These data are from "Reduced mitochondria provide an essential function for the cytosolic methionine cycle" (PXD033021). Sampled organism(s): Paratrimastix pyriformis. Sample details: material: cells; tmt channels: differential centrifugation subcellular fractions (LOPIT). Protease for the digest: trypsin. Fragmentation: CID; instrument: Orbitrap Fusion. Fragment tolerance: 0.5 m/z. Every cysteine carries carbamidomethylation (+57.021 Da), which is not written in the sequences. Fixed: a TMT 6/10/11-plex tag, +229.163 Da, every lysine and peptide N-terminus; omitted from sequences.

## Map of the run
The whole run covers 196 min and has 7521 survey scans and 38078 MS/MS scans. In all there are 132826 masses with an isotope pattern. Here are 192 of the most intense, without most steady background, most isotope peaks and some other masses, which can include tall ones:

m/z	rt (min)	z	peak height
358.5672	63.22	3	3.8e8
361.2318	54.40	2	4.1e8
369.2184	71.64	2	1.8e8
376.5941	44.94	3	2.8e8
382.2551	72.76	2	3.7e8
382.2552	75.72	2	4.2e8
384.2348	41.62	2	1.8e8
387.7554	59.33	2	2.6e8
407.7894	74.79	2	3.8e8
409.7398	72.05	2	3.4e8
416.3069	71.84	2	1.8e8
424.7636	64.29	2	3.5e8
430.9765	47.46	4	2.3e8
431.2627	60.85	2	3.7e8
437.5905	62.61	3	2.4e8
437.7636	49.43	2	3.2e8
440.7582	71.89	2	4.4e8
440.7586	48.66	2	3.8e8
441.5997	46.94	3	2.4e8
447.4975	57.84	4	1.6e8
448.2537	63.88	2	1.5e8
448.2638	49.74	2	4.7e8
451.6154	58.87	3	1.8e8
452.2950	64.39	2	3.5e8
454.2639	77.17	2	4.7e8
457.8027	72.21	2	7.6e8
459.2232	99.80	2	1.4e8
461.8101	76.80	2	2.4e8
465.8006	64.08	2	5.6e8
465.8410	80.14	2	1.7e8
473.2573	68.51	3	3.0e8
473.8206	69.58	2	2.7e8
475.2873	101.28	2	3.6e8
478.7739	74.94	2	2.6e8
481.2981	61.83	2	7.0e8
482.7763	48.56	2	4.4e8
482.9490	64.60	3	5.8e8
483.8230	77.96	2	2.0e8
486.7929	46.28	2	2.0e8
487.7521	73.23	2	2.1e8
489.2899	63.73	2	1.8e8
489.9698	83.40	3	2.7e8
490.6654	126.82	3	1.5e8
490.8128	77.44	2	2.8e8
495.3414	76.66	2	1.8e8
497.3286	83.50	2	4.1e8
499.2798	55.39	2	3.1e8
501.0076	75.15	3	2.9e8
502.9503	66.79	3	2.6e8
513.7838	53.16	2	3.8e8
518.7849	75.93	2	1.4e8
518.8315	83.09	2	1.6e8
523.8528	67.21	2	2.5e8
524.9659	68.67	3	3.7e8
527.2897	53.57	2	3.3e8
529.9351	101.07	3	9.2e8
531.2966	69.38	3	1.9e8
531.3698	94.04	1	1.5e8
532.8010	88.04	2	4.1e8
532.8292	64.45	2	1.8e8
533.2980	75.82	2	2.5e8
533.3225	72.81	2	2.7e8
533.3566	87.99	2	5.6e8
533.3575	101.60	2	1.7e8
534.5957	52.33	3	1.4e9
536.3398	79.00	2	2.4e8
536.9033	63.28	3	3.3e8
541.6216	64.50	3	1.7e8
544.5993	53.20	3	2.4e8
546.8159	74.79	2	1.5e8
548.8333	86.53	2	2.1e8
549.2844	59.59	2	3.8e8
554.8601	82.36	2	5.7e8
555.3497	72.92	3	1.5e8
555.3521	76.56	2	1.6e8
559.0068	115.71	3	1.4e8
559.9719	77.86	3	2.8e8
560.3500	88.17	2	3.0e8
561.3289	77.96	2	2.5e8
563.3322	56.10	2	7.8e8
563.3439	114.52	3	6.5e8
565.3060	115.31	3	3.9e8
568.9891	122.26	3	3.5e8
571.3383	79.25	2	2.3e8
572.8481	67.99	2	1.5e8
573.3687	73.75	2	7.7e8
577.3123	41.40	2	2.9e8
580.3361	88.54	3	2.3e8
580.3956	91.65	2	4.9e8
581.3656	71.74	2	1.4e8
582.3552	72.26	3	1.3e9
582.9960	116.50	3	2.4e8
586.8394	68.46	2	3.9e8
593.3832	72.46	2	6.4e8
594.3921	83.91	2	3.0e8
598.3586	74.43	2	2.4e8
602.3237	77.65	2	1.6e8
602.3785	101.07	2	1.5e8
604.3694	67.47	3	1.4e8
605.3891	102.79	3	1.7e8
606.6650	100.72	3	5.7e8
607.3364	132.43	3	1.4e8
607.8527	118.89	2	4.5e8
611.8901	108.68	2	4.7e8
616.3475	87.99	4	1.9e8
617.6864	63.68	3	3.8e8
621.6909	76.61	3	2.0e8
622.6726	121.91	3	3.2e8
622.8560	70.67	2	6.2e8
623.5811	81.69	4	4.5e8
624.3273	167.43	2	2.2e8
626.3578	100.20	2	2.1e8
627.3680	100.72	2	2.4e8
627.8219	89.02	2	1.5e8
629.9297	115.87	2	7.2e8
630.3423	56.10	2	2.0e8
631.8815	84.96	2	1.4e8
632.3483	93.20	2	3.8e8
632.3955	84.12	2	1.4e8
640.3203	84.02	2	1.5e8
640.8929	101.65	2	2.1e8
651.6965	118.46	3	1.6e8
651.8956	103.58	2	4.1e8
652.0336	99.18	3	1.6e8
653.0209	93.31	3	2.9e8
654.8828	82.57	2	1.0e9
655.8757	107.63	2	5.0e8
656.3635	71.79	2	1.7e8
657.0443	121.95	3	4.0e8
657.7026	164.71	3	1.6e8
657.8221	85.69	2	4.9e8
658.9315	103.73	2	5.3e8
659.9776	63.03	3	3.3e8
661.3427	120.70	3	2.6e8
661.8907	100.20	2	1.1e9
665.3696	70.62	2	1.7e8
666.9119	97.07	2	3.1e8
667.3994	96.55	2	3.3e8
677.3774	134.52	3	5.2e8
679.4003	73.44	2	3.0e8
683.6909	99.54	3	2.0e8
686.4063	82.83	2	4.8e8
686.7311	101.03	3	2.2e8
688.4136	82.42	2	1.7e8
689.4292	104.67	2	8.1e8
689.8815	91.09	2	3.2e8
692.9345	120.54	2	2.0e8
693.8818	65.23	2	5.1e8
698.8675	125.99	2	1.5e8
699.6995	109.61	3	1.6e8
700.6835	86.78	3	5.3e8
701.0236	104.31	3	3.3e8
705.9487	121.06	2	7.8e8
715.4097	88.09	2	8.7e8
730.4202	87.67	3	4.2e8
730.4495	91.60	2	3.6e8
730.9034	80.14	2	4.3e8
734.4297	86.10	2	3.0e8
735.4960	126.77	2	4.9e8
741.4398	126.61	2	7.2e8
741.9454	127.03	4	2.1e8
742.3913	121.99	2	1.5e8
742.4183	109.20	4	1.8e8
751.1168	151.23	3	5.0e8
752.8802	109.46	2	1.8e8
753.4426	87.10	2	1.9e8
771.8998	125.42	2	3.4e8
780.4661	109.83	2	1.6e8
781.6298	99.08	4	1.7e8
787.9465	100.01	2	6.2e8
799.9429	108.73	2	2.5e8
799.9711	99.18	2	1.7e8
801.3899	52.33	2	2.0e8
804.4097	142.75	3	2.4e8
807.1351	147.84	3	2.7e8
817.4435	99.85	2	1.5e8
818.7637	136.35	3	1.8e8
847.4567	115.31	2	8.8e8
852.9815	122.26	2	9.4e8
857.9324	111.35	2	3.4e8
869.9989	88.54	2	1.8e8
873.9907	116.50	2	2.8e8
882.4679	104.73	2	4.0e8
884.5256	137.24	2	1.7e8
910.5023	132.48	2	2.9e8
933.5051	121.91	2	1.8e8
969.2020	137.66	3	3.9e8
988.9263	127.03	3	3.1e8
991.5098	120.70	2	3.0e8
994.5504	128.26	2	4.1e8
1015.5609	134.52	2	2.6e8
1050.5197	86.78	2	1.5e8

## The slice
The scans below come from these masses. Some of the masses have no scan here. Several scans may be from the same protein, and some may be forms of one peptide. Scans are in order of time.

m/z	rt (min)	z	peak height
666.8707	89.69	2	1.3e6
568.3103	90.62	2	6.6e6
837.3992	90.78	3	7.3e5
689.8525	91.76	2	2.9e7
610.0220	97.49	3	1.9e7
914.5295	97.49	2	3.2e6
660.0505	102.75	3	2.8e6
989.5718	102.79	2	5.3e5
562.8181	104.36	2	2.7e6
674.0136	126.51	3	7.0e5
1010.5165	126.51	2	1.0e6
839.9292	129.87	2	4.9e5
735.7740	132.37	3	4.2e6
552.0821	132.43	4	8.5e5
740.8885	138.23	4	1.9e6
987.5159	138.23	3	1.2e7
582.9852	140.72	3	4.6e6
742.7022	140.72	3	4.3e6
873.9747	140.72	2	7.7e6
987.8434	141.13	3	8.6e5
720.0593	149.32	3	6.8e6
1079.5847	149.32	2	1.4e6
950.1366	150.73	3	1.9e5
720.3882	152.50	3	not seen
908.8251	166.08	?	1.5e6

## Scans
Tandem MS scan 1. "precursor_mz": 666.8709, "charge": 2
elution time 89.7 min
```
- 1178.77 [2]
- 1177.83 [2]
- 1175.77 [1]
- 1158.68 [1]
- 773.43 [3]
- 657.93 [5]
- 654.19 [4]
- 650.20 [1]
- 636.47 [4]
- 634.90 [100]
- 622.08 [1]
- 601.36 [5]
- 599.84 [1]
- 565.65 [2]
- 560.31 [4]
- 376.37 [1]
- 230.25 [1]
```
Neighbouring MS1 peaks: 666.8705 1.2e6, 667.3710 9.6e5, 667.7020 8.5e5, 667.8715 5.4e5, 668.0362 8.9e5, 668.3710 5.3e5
Call: GLCPGM(ox)LAIR
Estimated confidence: 60%
Could also be: TGATATSPELR, 5%
The evidence is split between these peptides.
Source protein: Narbonolide/10-deoxymethynolide synthase PikA1 (PAPYR_8948, A0ABQ8U9J5), if the peptide is right
Assignments (top candidate): 601.36 = y5-H2O+, 657.93 = precursor-H2O++, 560.31 = b3+, 773.43 = y7+, 1158.68 = b9+

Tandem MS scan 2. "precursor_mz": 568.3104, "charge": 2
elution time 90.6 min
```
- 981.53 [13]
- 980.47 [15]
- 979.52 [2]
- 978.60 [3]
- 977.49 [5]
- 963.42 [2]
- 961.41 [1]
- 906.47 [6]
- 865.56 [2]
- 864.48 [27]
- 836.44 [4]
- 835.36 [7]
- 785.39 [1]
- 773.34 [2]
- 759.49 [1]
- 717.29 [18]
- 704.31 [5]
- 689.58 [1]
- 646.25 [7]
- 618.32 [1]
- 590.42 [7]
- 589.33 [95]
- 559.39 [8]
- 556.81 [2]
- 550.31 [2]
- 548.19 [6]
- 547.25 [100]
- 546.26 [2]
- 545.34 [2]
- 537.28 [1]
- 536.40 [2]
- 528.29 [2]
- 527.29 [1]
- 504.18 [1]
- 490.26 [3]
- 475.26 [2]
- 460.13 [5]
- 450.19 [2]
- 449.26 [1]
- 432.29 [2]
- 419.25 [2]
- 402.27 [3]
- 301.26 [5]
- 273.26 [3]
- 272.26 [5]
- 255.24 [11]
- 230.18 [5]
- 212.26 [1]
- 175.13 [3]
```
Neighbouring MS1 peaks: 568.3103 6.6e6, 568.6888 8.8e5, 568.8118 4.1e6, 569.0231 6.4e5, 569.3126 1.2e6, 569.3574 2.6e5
Call: AMDVAFPR
Estimated confidence: 99%
Source protein: Narbonolide/10-deoxymethynolide synthase PikA1 (PAPYR_8948, A0ABQ8U9J5)
Assignments: 547.25 = b3+, 589.33 = y5+, 864.48 = b6+, 717.29 = b5+, 255.24 = y2-NH3+, 559.39 = precursor-H2O++, 835.36 = y7+, 646.25 = b4+, 590.42 = y5+ 13C, 548.19 = b3+ 13C, 704.31 = y6+, 301.26 = b1+, 272.26 = y2+, 402.27 = y3-NH3+, 490.26 = y4+, 175.13 = y1+, 419.25 = y3+, 432.29 = b2+, 865.56 = b6+ 13C

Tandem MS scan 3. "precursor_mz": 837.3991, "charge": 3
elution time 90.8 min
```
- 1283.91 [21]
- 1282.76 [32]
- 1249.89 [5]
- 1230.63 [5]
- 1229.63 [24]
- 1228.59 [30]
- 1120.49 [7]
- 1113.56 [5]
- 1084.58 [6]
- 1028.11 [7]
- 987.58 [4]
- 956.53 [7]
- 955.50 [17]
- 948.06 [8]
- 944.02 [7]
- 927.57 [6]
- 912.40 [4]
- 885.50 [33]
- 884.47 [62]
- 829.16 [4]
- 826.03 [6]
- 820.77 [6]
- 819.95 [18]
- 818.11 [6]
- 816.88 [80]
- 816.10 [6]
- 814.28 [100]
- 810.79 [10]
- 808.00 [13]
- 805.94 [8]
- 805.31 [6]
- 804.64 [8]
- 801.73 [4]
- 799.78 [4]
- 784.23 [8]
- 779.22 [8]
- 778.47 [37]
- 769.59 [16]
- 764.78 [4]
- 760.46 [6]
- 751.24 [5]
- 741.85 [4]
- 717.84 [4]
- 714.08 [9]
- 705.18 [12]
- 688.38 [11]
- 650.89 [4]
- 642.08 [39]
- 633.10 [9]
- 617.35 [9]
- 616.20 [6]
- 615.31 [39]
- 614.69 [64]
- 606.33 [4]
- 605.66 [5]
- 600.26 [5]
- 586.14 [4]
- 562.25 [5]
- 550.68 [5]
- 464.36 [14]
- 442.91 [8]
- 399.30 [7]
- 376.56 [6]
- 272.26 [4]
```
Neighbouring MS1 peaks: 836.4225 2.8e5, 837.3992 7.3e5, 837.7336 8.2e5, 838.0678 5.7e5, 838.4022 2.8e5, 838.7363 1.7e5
Call: VQHSMDWDPTEAPVASEEPR
Estimated confidence: 90%
Source protein: Narbonolide/10-deoxymethynolide synthase PikA1 (PAPYR_8948, A0ABQ8U9J5)
Assignments: 814.28 = b12++, 614.69 = b8++, 884.47 = y8+, 642.08 = y12++, 778.47 = b11++, 885.50 = y8+ 13C, 1282.76 = y12+, 1228.59 = b8+, 1229.63 = b8+ 13C, 1283.91 = y12+ 13C, 955.50 = y9+, 769.59 = b11-H2O++, 464.36 = b6++, 705.18 = b10-H2O++ or b10-NH3++, 688.38 = y6+, 617.35 = y5+, 633.10 = y12-H2O++, 714.08 = b10++, 442.91 = y8++, 956.53 = y9+ 13C, 1084.58 = y10+, 927.57 = b6+, 600.26 = y5-NH3+, 1113.56 = b7+, 272.26 = y2+

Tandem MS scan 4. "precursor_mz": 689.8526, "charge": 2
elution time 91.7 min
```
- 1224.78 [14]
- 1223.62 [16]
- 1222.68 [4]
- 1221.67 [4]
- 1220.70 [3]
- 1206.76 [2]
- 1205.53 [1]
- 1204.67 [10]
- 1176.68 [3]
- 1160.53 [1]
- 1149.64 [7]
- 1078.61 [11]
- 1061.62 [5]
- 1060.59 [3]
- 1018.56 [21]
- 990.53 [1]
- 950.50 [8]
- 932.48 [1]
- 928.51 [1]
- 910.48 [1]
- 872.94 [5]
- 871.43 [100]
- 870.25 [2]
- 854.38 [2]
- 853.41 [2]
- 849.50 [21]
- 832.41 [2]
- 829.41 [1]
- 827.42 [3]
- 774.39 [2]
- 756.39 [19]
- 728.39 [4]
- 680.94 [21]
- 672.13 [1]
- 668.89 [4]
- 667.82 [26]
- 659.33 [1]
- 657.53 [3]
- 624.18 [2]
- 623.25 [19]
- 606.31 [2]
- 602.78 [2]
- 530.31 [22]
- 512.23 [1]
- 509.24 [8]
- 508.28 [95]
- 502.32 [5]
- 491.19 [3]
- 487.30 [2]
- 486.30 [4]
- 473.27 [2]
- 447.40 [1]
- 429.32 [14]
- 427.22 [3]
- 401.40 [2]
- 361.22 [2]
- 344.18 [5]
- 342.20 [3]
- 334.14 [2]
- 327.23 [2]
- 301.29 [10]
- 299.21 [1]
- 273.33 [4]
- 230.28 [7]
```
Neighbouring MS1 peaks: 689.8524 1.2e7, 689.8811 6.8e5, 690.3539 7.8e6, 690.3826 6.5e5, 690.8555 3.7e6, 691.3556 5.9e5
Call: AQTPEDFWR
Estimated confidence: 99%
Source protein: Narbonolide/10-deoxymethynolide synthase PikA1 (PAPYR_8948, A0ABQ8U9J5)
Assignments: 871.43 = b6+, 508.28 = y3+, 530.31 = b3+, 849.50 = y6+, 680.94 = precursor-H2O++, 1018.56 = b7+, 623.25 = y4+, 756.39 = b5+, 429.32 = b2+, 1078.61 = y8+, 1204.67 = b8+, 301.29 = b1+, 950.50 = y7+, 509.24 = y3+ 13C, 344.18 = y2-NH3+, 1061.62 = y8-NH3+, 502.32 = a3+, 273.33 = a1+, 728.39 = a5+, 1176.68 = a8+, 1060.59 = y8-H2O+, 361.22 = y2+, 401.40 = a2+, 853.41 = b6-H2O+, 624.18 = y4+ 13C, 1205.53 = b8+ 13C

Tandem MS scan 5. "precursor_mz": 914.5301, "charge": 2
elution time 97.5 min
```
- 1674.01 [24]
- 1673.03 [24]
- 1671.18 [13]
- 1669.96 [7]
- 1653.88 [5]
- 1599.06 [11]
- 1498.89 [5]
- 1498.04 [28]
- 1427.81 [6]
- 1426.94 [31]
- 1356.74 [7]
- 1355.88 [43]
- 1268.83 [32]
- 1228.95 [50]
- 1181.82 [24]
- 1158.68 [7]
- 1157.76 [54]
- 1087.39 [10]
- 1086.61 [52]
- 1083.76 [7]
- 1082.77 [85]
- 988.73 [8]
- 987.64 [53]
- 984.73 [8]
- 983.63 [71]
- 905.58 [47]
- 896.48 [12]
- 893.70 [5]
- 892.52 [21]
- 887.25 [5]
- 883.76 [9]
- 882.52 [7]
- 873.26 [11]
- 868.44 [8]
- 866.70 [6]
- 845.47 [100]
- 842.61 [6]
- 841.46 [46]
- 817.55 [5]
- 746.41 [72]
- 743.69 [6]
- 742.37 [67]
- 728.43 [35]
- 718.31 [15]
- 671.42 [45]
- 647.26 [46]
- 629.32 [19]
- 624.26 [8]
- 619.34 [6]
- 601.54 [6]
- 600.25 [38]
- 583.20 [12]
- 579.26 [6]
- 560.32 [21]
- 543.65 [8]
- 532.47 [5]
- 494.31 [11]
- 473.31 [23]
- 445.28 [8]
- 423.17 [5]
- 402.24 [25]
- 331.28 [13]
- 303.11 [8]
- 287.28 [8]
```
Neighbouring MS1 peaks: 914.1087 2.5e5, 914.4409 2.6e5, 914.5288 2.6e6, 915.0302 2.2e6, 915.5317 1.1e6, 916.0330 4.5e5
Call: TAASSVVAAVAAPTVQR
Estimated confidence: 99%
Source protein: Narbonolide/10-deoxymethynolide synthase PikA1 (PAPYR_8948, A0ABQ8U9J5)
Assignments: 845.47 = b7+, 1082.77 = y11+, 746.41 = b6+, 983.63 = y10+, 742.37 = y7+, 1157.76 = b11+, 987.64 = b9+, 1086.61 = b10+, 1228.95 = b12+, 905.58 = precursor-H2O++, 647.26 = b5+, 841.46 = y8+, 671.42 = y6+, 1355.88 = y14+, 600.25 = y5+, 728.43 = b6-H2O+, 1268.83 = y13+, 1426.94 = y15+ or b14+, 1498.04 = y16+, 402.24 = y3+ or b2+, 1181.82 = y12+, 473.31 = b3+, 560.32 = b4+, 629.32 = b5-H2O+, 718.31 = a6+, 331.28 = b1+, 303.11 = y2+, 988.73 = b9+ 13C, 984.73 = y10+ 13C, 445.28 = a3+, 1356.74 = y14+ 13C, 1083.76 = y11+ 13C, 1158.68 = b11+ 13C, 842.61 = y8+ 13C, 619.34 = a5+, 532.47 = a4+, 1653.88 = b16+, 817.55 = a7+, 1498.89 = y16+ 13C

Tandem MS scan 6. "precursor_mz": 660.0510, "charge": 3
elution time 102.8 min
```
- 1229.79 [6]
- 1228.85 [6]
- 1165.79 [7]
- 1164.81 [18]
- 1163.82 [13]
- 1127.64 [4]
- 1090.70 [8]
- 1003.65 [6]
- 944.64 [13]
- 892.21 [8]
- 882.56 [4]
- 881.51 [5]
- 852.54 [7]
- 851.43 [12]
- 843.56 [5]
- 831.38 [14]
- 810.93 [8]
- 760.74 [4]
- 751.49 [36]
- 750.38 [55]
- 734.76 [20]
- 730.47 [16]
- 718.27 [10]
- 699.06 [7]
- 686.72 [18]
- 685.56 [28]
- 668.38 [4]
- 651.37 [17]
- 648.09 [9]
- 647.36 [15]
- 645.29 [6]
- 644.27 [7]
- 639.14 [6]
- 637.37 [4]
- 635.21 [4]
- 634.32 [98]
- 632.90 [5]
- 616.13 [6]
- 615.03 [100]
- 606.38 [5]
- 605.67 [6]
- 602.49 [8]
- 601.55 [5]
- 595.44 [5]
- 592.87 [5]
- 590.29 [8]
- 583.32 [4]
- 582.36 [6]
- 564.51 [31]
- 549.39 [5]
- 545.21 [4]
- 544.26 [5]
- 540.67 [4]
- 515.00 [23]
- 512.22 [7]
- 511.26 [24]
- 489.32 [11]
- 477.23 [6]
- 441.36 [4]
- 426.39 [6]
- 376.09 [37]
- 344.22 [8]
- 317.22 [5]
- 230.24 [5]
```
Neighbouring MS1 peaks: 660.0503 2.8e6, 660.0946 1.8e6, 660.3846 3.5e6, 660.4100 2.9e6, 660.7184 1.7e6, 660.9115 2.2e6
Call: TIVAAPVM(ox)VTPAAPAPAR
Estimated confidence: 90%
Source protein: Narbonolide/10-deoxymethynolide synthase PikA1 (PAPYR_8948, A0ABQ8U9J5)
Assignments: 615.03 = b10++, 750.38 = y8+, 376.09 = y8++, 564.51 = b9++, 685.56 = b5+, 511.26 = y5+, 515.00 = b8++, 734.76 = b13++, 647.36 = y13++, 851.43 = y9+, 718.27 = y15++, 590.29 = y12-NH3++ or y12-H2O++, 699.06 = b12++, 512.22 = y5+ 13C, 852.54 = y9+ 13C, 582.36 = y6+, 1228.85 = b10+, 881.51 = b7+, 549.39 = y11++, 1127.64 = b9+

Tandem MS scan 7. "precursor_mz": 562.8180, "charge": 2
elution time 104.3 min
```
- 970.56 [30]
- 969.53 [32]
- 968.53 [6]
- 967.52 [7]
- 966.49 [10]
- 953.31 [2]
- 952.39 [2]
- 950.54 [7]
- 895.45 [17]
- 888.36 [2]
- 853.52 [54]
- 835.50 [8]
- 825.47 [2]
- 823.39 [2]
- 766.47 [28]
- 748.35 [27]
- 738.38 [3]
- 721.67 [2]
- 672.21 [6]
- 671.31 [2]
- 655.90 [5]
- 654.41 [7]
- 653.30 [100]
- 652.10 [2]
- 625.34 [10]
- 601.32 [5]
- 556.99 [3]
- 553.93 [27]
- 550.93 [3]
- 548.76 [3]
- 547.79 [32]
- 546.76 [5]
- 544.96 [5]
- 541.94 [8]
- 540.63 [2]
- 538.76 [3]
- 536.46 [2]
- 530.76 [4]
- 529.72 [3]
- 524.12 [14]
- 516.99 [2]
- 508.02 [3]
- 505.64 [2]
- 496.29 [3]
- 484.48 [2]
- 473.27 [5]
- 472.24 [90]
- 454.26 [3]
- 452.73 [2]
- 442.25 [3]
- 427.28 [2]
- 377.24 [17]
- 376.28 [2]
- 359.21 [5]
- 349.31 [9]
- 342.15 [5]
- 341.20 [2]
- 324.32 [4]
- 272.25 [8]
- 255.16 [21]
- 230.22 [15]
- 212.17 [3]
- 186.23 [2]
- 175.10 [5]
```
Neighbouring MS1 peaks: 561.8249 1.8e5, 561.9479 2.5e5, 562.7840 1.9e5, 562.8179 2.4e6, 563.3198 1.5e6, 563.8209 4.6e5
Call: FFEISPR
Estimated confidence: 99%
Source protein: Narbonolide/10-deoxymethynolide synthase PikA1 (PAPYR_8948, A0ABQ8U9J5)
Assignments: 653.30 = b3+, 472.24 = y4+, 853.52 = b5+, 766.47 = b4+, 748.35 = y6+, 553.93 = precursor-H2O++, 255.16 = y2-NH3+, 377.24 = b1+, 524.12 = b2+, 625.34 = a3+, 349.31 = a1+, 272.25 = y2+, 835.50 = b5-H2O+, 950.54 = b6+, 654.41 = b3+ 13C, 601.32 = y5+, 473.27 = y4+ 13C, 359.21 = y3+, 175.10 = y1+, 342.15 = y3-NH3+, 454.26 = y4-H2O+, 496.29 = a2+, 825.47 = a5+, 341.20 = y3-H2O+

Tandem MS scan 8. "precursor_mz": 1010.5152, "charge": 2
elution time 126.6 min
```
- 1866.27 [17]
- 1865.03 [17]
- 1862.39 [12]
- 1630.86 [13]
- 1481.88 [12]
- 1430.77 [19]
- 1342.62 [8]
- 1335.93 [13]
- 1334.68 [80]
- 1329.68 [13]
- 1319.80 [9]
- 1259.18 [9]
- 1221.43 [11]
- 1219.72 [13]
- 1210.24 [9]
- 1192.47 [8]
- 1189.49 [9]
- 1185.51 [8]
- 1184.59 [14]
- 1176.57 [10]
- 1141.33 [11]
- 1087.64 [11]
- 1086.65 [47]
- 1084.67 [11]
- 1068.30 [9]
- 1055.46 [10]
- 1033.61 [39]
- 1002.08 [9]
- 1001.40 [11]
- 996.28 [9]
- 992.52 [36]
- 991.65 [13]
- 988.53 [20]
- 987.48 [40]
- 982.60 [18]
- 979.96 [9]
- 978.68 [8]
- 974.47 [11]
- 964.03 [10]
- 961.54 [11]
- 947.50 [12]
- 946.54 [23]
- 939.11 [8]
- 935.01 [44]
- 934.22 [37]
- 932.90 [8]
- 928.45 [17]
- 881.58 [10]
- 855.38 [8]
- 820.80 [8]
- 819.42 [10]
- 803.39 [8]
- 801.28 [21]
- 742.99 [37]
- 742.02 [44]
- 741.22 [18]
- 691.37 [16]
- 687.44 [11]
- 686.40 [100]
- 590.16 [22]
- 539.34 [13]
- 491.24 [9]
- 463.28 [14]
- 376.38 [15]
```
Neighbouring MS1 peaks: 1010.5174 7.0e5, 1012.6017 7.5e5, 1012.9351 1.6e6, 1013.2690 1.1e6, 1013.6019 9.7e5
Call: CTVTQDVWDFYK
Estimated confidence: 99%
Source protein: Narbonolide/10-deoxymethynolide synthase PikA1 (PAPYR_8948, A0ABQ8U9J5)
Assignments: 686.40 = y3+, 1334.68 = b9+, 1086.65 = y6+, 987.48 = y5+, 1033.61 = b7+, 934.22 = b6+, 590.16 = b3+, 801.28 = y4+ or b5-H2O+, 988.53 = y5+ 13C, 1430.77 = y9+, 691.37 = b4+, 376.38 = y1+, 463.28 = a2+, 1184.59 = y7-NH3+, 1329.68 = y8+, 1630.86 = y11+, 1219.72 = b8+, 539.34 = y2+, 1481.88 = b10+, 1001.40 = precursor-H2O++, 687.44 = y3+ 13C, 1087.64 = y6+ 13C, 819.42 = b5+, 491.24 = b2+, 1185.51 = y7-NH3+ 13C

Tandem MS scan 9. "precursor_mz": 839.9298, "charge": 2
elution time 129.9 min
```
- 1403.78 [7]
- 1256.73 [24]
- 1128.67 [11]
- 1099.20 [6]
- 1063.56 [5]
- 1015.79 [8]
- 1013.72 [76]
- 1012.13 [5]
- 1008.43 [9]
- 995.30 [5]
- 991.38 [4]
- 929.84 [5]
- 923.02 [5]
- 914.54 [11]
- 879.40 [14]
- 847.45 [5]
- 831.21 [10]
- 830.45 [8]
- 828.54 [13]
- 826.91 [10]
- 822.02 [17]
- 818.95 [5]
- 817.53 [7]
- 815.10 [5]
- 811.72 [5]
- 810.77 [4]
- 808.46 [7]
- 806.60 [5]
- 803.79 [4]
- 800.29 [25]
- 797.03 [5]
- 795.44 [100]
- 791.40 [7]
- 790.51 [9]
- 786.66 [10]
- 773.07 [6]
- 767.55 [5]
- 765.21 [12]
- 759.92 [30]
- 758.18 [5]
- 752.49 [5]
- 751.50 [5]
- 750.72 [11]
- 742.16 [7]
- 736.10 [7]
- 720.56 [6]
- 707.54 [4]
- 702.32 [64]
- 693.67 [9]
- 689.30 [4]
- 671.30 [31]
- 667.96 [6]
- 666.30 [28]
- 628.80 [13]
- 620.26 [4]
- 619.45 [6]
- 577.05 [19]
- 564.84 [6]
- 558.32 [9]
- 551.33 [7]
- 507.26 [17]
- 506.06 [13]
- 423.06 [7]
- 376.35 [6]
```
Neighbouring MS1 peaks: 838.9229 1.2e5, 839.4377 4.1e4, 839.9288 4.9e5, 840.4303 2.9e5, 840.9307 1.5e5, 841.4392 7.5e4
Call: SAGLIENVDQFDAA
Estimated confidence: 99%
Source protein: Narbonolide/10-deoxymethynolide synthase PikA1 (PAPYR_8948, A0ABQ8U9J5)
Assignments: 1013.72 = b8+, 671.30 = b5+, 666.30 = y6+, 1256.73 = b10+, 879.40 = y8+, 765.21 = y7+, 914.54 = b7+, 1128.67 = b9+, 831.21 = precursor-H2O++, 558.32 = b4+, 1008.43 = y9+, 551.33 = y5+, 423.06 = y4+, 1403.78 = b11+, 991.38 = y9-NH3+

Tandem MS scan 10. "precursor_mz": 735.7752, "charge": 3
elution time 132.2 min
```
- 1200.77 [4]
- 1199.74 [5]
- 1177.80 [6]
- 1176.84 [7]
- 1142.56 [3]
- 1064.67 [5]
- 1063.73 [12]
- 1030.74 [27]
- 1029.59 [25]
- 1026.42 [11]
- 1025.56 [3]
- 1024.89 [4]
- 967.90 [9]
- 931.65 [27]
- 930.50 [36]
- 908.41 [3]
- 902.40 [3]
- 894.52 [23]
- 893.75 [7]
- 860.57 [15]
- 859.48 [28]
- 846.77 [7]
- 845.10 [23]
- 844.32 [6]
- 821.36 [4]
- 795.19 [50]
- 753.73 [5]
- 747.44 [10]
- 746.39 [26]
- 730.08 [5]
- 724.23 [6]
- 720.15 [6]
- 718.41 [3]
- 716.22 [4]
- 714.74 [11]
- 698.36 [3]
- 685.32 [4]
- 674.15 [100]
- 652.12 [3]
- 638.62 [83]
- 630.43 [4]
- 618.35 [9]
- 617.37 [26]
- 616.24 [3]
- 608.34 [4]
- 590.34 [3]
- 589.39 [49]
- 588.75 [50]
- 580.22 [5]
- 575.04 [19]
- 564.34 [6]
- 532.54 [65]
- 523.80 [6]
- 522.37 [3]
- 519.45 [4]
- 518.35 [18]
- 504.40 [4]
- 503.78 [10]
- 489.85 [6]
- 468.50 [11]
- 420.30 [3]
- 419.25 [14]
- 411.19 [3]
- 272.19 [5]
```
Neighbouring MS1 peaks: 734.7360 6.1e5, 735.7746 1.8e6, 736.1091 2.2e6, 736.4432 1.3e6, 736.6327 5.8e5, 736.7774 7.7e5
Call: ARPAPVNAGIVALEVVFPR
Estimated confidence: 99%
Source protein: Narbonolide/10-deoxymethynolide synthase PikA1 (PAPYR_8948, A0ABQ8U9J5)
Assignments: 674.15 = b12++, 638.62 = b11++, 532.54 = b9++, 795.19 = b14++, 588.75 = b10++, 930.50 = y8+, 859.48 = y7+, 931.65 = y8+ 13C, 617.37 = y5+, 746.39 = y6+, 1029.59 = y9+, 894.52 = b16++, 518.35 = y4+, 860.57 = y7+ 13C, 419.25 = y3+, 1063.73 = b9+, 468.50 = b7++, 503.78 = b8++, 747.44 = y6+ 13C, 967.90 = b17++, 618.35 = y5+ 13C, 1176.84 = b10+, 1177.80 = b10+ 13C, 1064.67 = b9+ 13C, 1199.74 = y11+, 272.19 = y2+, 821.36 = b6+, 1200.77 = y11+ 13C, 608.34 = b4-NH3+, 519.45 = y4+ 13C, 420.30 = y3+ 13C

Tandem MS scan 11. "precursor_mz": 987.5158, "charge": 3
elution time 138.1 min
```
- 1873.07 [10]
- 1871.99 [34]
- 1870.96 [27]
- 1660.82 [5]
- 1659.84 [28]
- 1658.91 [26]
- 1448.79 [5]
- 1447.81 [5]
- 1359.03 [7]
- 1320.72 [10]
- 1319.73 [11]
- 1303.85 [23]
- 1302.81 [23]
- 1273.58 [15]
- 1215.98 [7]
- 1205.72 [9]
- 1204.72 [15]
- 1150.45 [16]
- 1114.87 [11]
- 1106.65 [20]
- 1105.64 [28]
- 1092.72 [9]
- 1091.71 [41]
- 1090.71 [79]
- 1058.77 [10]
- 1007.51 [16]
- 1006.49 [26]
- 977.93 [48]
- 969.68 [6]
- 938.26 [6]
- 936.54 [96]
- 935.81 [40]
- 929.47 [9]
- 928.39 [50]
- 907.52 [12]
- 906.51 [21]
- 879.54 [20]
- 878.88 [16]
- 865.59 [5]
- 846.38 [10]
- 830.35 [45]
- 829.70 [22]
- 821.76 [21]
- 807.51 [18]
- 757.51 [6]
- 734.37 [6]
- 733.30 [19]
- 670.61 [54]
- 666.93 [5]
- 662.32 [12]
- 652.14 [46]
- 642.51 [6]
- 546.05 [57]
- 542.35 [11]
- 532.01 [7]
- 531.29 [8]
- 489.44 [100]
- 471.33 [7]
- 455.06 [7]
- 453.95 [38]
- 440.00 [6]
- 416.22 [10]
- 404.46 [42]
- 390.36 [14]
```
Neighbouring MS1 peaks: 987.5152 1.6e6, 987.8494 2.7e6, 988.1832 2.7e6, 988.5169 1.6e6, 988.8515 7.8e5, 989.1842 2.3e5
Call: LQAQHVALPDPNQDVVCLAMDAVAR
Estimated confidence: 99%
Source protein: Narbonolide/10-deoxymethynolide synthase PikA1 (PAPYR_8948, A0ABQ8U9J5)
Assignments: 489.44 = b7++, 1090.71 = b8+, 546.05 = b8++, 670.61 = b4+, 928.39 = b15++, 977.93 = b16++, 652.14 = b10++, 830.35 = y15++, 404.46 = b5++, 1091.71 = b8+ 13C, 935.81 = y17++, 453.95 = b6++, 1871.99 = y17+ 13C, 1105.64 = y10+, 1659.84 = y15+ 13C, 1870.96 = y17+, 1658.91 = y15+, 1006.49 = y9+, 1302.81 = b10+, 1303.85 = b10+ 13C, 906.51 = b6+, 821.76 = b13++, 1106.65 = y10+ 13C, 733.30 = y7+, 807.51 = b5+, 1150.45 = b19++, 1007.51 = y9+ 13C, 1273.58 = b21++, 1204.72 = y11+, 662.32 = y6+, 907.52 = b6+ 13C, 1319.73 = y12+, 542.35 = b3+, 1114.87 = b18++, 1320.72 = y12+ 13C, 416.22 = y4+, 846.38 = y8+, 1205.72 = y11+ 13C, 531.29 = y5+, 1215.98 = b20++, 471.33 = b2+, 734.37 = y7+ 13C, 642.51 = a4+, 757.51 = b12++, 1447.81 = y13+, 1448.79 = y13+ 13C

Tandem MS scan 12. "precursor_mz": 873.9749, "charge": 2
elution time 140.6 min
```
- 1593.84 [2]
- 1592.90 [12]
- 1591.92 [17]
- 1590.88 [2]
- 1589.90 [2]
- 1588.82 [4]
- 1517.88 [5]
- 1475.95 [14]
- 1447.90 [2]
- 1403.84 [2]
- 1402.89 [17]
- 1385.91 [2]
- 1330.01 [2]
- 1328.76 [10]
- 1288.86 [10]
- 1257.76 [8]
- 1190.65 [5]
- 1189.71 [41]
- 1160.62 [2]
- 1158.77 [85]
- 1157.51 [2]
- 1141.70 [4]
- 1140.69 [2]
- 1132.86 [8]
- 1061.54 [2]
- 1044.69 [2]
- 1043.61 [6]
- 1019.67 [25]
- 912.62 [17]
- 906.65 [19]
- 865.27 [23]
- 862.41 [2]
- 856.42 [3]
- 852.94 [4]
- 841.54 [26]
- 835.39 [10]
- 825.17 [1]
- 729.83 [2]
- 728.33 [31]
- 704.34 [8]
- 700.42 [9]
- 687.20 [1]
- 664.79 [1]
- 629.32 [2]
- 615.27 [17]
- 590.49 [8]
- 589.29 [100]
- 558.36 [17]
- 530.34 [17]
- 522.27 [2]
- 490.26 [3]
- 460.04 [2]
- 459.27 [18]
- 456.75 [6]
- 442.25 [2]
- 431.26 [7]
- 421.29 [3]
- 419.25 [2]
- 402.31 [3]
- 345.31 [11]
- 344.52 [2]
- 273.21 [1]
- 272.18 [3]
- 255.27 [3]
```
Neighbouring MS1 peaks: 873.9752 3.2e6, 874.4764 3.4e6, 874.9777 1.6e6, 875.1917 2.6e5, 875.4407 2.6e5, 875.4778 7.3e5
Against scan 2, the neutral mass is about 611.33 Da heavier. Shared peaks include scan 2's y2+, y3+, y4+, y5+, y6+ and y7+. Shifted by that mass: that scan's b1+ to 912.62 (b7+ here), b2+ to 1043.61 (b8+ here), b3+ to 1158.77 (b9+ here), b4+ to 1257.76 (b10+ here), b5+ to 1328.76 (b11+ here).
Call: DNVGILAMDVAFPR
Estimated confidence: 99%
Source protein: Narbonolide/10-deoxymethynolide synthase PikA1 (PAPYR_8948, A0ABQ8U9J5)
Assignments: 589.29 = y5+, 1158.77 = b9+, 1189.71 = y11+, 728.33 = b5+, 841.54 = b6+, 1019.67 = y9+, 865.27 = precursor-H2O++, 906.65 = y8+, 459.27 = b2+, 1402.89 = y13+, 530.34 = a3+, 558.36 = b3+, 912.62 = b7+, 615.27 = b4+, 1475.95 = b12+, 345.31 = b1+, 1328.76 = b11+, 1288.86 = y12+, 835.39 = y7+, 700.42 = a5+, 1132.86 = y10+, 704.34 = y6+, 1257.76 = b10+, 590.49 = y5+ 13C, 431.26 = a2+, 1043.61 = b8+, 1190.65 = y11+ 13C, 1141.70 = b9-NH3+, 402.31 = y3-NH3+, 490.26 = y4+, 255.27 = y2-NH3+, 272.18 = y2+, 419.25 = y3+, 1403.84 = y13+ 13C, 1044.69 = b8+ 13C, 1140.69 = b9-H2O+

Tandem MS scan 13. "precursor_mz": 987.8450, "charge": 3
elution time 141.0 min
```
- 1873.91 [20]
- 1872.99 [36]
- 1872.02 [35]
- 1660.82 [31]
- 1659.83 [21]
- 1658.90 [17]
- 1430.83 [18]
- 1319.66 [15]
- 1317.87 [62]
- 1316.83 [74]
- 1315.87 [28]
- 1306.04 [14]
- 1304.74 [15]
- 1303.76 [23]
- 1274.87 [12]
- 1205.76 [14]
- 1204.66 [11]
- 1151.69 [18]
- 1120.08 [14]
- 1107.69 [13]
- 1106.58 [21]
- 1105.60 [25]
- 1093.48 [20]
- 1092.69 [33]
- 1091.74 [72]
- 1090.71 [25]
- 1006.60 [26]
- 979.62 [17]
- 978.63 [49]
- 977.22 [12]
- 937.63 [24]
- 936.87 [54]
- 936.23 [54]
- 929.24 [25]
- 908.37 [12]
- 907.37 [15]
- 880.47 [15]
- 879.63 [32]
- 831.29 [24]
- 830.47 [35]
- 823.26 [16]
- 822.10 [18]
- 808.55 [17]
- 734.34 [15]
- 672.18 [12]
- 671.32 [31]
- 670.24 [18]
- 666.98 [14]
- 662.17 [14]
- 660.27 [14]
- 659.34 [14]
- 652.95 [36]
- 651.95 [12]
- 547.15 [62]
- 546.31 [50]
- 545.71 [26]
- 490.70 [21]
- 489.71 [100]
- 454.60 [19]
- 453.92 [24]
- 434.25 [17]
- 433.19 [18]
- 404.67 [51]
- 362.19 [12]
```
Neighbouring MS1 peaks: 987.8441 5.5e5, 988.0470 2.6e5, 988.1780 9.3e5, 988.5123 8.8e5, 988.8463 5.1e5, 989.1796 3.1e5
Call: LQAQ(deam)HVALPDPNQDVVCLAMDAVAR
Estimated confidence: 35%
Could also be: LQ(deam)AQHVALPDPNQDVVCLAMDAVAR, 30%; LQAQHVALPDPNQ(deam)DVVCLAMDAVAR, 15%; LQAQHVALPDPN(deam)QDVVCLAMDAVAR, 10%
The site of the modification is ambiguous.
Source protein: Narbonolide/10-deoxymethynolide synthase PikA1 (PAPYR_8948, A0ABQ8U9J5)
Assignments (top candidate): 489.71 = b7++, 1091.74 = b8+, 936.23 = y17++, 404.67 = b5++, 546.31 = b8++, 978.63 = b7+ or b16++, 1092.69 = b8+ 13C, 879.63 = b14++, 671.32 = b4+, 1006.60 = y9+, 929.24 = b15++, 1105.60 = y10+, 1303.76 = b10+, 1659.83 = y15+ 13C, 1106.58 = y10+ 13C, 454.60 = b6++, 822.10 = b13++, 1658.90 = y15+, 808.55 = b5+, 1319.66 = y12+, 1304.74 = b10+ 13C, 672.18 = b4+ 13C, 1204.66 = y11+

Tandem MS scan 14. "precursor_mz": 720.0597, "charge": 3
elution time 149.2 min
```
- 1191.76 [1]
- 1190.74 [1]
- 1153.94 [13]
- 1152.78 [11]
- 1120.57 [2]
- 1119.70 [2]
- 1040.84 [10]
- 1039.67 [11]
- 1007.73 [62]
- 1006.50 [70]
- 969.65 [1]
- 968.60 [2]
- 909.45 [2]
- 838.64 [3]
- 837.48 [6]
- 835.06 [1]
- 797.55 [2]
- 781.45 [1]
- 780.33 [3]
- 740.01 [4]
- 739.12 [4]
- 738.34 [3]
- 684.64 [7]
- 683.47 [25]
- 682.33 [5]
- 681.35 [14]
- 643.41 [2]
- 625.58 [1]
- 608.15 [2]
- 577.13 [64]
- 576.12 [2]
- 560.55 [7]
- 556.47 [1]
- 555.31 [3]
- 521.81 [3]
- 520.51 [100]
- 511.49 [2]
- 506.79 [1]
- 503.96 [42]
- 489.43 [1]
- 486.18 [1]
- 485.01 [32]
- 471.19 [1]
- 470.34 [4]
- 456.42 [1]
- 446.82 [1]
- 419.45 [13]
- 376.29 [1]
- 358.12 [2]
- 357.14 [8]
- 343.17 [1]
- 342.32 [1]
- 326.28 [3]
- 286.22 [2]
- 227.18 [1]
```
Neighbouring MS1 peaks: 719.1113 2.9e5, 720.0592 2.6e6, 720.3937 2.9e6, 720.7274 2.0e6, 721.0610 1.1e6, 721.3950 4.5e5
Call: LLVQPGMALPEVPYMDR
Estimated confidence: 99%
Source protein: Narbonolide/10-deoxymethynolide synthase PikA1 (PAPYR_8948, A0ABQ8U9J5)
Assignments: 520.51 = b8++, 1006.50 = y8+, 577.13 = b9++, 503.96 = y8++, 485.01 = b7++, 683.47 = b4+, 681.35 = y5+, 419.45 = b6++, 1152.78 = b9+, 1039.67 = b8+, 684.64 = b4+ 13C, 560.55 = y9++, 837.48 = b6+, 682.33 = y5+ 13C, 555.31 = b3+, 780.33 = y6+, 738.34 = y13++, 838.64 = b6+ 13C, 1119.70 = y9+, 968.60 = b7+, 781.45 = y6+ 13C, 969.65 = b7+ 13C, 556.47 = b3+ 13C

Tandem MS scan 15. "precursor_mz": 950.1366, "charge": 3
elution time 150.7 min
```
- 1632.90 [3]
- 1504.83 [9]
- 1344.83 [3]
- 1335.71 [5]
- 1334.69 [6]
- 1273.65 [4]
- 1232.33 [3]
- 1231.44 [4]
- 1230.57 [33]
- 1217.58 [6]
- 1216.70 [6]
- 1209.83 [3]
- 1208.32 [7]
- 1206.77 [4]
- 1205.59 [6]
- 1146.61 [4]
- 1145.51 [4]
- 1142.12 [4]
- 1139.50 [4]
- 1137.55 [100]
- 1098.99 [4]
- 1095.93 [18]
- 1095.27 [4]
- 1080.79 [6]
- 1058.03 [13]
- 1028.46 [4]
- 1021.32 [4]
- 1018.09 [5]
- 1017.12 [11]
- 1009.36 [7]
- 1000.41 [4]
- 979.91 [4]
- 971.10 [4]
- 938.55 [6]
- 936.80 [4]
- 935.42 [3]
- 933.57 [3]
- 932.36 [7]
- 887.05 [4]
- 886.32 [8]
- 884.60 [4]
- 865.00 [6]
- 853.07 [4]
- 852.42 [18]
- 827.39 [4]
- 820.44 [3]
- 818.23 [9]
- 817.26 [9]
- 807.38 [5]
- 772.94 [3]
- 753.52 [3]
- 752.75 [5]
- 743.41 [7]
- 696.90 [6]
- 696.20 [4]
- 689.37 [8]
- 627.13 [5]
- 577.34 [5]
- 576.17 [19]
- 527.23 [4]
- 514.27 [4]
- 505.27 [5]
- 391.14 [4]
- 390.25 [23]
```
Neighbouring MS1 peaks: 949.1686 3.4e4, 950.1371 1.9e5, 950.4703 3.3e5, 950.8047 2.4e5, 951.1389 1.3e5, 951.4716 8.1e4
Call: LALN(deam)TCCAAEGLQAQAEQLWSQR
Estimated confidence: 90%
Source protein: Narbonolide/10-deoxymethynolide synthase PikA1 (PAPYR_8948, A0ABQ8U9J5)
Assignments: 1137.55 = b19++, 1230.57 = b20++, 390.25 = y3+, 576.17 = y4+, 852.42 = b14++, 1504.83 = b12+, 817.26 = y6+ or b13++, 689.37 = y5+, 886.32 = b6-NH3+, 743.41 = b5+, 1205.59 = b9+, 1334.69 = b10+, 1216.70 = y10+, 1335.71 = b10+ 13C, 577.34 = y4+ 13C, 1206.77 = b9+ 13C, 1145.51 = y9+, 527.23 = b3+, 391.14 = y3+ 13C, 1273.65 = b21++, 1344.83 = y11+, 1632.90 = b13+

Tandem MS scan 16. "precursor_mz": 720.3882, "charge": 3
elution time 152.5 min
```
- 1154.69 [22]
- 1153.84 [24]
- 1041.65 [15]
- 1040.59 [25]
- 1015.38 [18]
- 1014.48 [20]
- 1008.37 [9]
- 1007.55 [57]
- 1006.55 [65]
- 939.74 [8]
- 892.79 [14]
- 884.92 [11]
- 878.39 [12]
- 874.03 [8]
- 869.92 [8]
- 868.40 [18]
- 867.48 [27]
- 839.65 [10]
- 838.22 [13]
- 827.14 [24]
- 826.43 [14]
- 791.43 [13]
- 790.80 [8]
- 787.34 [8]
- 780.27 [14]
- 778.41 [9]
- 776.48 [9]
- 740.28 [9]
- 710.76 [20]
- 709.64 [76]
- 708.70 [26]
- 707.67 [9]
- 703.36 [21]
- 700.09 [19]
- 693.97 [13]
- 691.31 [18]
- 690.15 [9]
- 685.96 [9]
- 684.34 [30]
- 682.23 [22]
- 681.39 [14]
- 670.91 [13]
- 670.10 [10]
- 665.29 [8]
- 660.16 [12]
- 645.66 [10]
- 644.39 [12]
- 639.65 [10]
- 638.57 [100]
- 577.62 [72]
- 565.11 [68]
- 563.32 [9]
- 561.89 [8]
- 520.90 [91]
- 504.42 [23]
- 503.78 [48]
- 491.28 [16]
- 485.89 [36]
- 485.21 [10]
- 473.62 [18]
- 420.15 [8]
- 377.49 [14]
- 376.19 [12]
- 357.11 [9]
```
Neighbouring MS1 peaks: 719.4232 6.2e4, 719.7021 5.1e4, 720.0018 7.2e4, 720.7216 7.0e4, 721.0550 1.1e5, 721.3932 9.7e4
Against scan 14, the neutral mass is about 0.99 Da heavier. Shared peaks include scan 14's b8++, b9++, y5+, y6+, y8+ and y8++.
Call: LLVQ(deam)PGMALPEVPYMDR
Estimated confidence: 70%
Source protein: Narbonolide/10-deoxymethynolide synthase PikA1 (PAPYR_8948, A0ABQ8U9J5), if the peptide is right
Assignments: 520.90 = b8++, 577.62 = b9++, 1006.55 = y8+, 503.78 = y8++, 684.34 = b4+, 1040.59 = b8+, 1153.84 = b9+, 1154.69 = b9+ 13C, 1041.65 = b8+ 13C, 780.27 = y6+, 681.39 = y5+, 690.15 = y12++, 740.28 = b12++, 869.92 = b14++

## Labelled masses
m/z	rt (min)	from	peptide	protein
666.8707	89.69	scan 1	GLCPGM(ox)LAIR (uncertain)	Narbonolide/10-deoxymethynolide synthase PikA1 (A0ABQ8U9J5), if the peptide is right
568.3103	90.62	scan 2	AMDVAFPR	Narbonolide/10-deoxymethynolide synthase PikA1 (A0ABQ8U9J5)
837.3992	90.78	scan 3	VQHSMDWDPTEAPVASEEPR	Narbonolide/10-deoxymethynolide synthase PikA1 (A0ABQ8U9J5)
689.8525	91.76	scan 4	AQTPEDFWR	Narbonolide/10-deoxymethynolide synthase PikA1 (A0ABQ8U9J5)
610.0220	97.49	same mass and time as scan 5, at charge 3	TAASSVVAAVAAPTVQR	Narbonolide/10-deoxymethynolide synthase PikA1 (A0ABQ8U9J5)
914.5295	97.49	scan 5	TAASSVVAAVAAPTVQR	Narbonolide/10-deoxymethynolide synthase PikA1 (A0ABQ8U9J5)
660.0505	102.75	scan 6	TIVAAPVM(ox)VTPAAPAPAR	Narbonolide/10-deoxymethynolide synthase PikA1 (A0ABQ8U9J5)
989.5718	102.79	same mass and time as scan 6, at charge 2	TIVAAPVM(ox)VTPAAPAPAR	Narbonolide/10-deoxymethynolide synthase PikA1 (A0ABQ8U9J5)
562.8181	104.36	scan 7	FFEISPR	Narbonolide/10-deoxymethynolide synthase PikA1 (A0ABQ8U9J5)
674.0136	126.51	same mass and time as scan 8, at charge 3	CTVTQDVWDFYK	Narbonolide/10-deoxymethynolide synthase PikA1 (A0ABQ8U9J5)
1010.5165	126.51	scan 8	CTVTQDVWDFYK	Narbonolide/10-deoxymethynolide synthase PikA1 (A0ABQ8U9J5)
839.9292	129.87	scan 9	SAGLIENVDQFDAA	Narbonolide/10-deoxymethynolide synthase PikA1 (A0ABQ8U9J5)
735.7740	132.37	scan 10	ARPAPVNAGIVALEVVFPR	Narbonolide/10-deoxymethynolide synthase PikA1 (A0ABQ8U9J5)
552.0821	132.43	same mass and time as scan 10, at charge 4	ARPAPVNAGIVALEVVFPR	Narbonolide/10-deoxymethynolide synthase PikA1 (A0ABQ8U9J5)
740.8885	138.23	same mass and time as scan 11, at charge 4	LQAQHVALPDPNQDVVCLAMDAVAR	Narbonolide/10-deoxymethynolide synthase PikA1 (A0ABQ8U9J5)
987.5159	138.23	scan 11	LQAQHVALPDPNQDVVCLAMDAVAR	Narbonolide/10-deoxymethynolide synthase PikA1 (A0ABQ8U9J5)
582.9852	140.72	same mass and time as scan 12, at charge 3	DNVGILAMDVAFPR	Narbonolide/10-deoxymethynolide synthase PikA1 (A0ABQ8U9J5)
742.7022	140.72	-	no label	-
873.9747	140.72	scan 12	DNVGILAMDVAFPR	Narbonolide/10-deoxymethynolide synthase PikA1 (A0ABQ8U9J5)
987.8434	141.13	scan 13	LQAQ(deam)HVALPDPNQDVVCLAMDAVAR (site uncertain)	Narbonolide/10-deoxymethynolide synthase PikA1 (A0ABQ8U9J5)
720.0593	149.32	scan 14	LLVQPGMALPEVPYMDR	Narbonolide/10-deoxymethynolide synthase PikA1 (A0ABQ8U9J5)
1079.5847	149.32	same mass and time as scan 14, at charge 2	LLVQPGMALPEVPYMDR	Narbonolide/10-deoxymethynolide synthase PikA1 (A0ABQ8U9J5)
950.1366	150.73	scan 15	LALN(deam)TCCAAEGLQAQAEQLWSQR	Narbonolide/10-deoxymethynolide synthase PikA1 (A0ABQ8U9J5)
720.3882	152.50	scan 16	LLVQ(deam)PGMALPEVPYMDR (uncertain)	Narbonolide/10-deoxymethynolide synthase PikA1 (A0ABQ8U9J5), if the peptide is right
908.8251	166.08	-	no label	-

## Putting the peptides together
- Scans 2, 3, 4, 5, 6, 7, 8, 9, 10, 11, 12, 13, 14 and 15: 13 peptides of Narbonolide/10-deoxymethynolide synthase PikA1 (PAPYR_8948, A0ABQ8U9J5). These scans cover residues 6697-6715, 6879-6890, 7237-7271, 7300-7338, 7523-7545, 7604-7620, 7643-7662, 7934-7942 and 7979-7999 of its 17079 residues. Scans 1 and 16 may belong here too.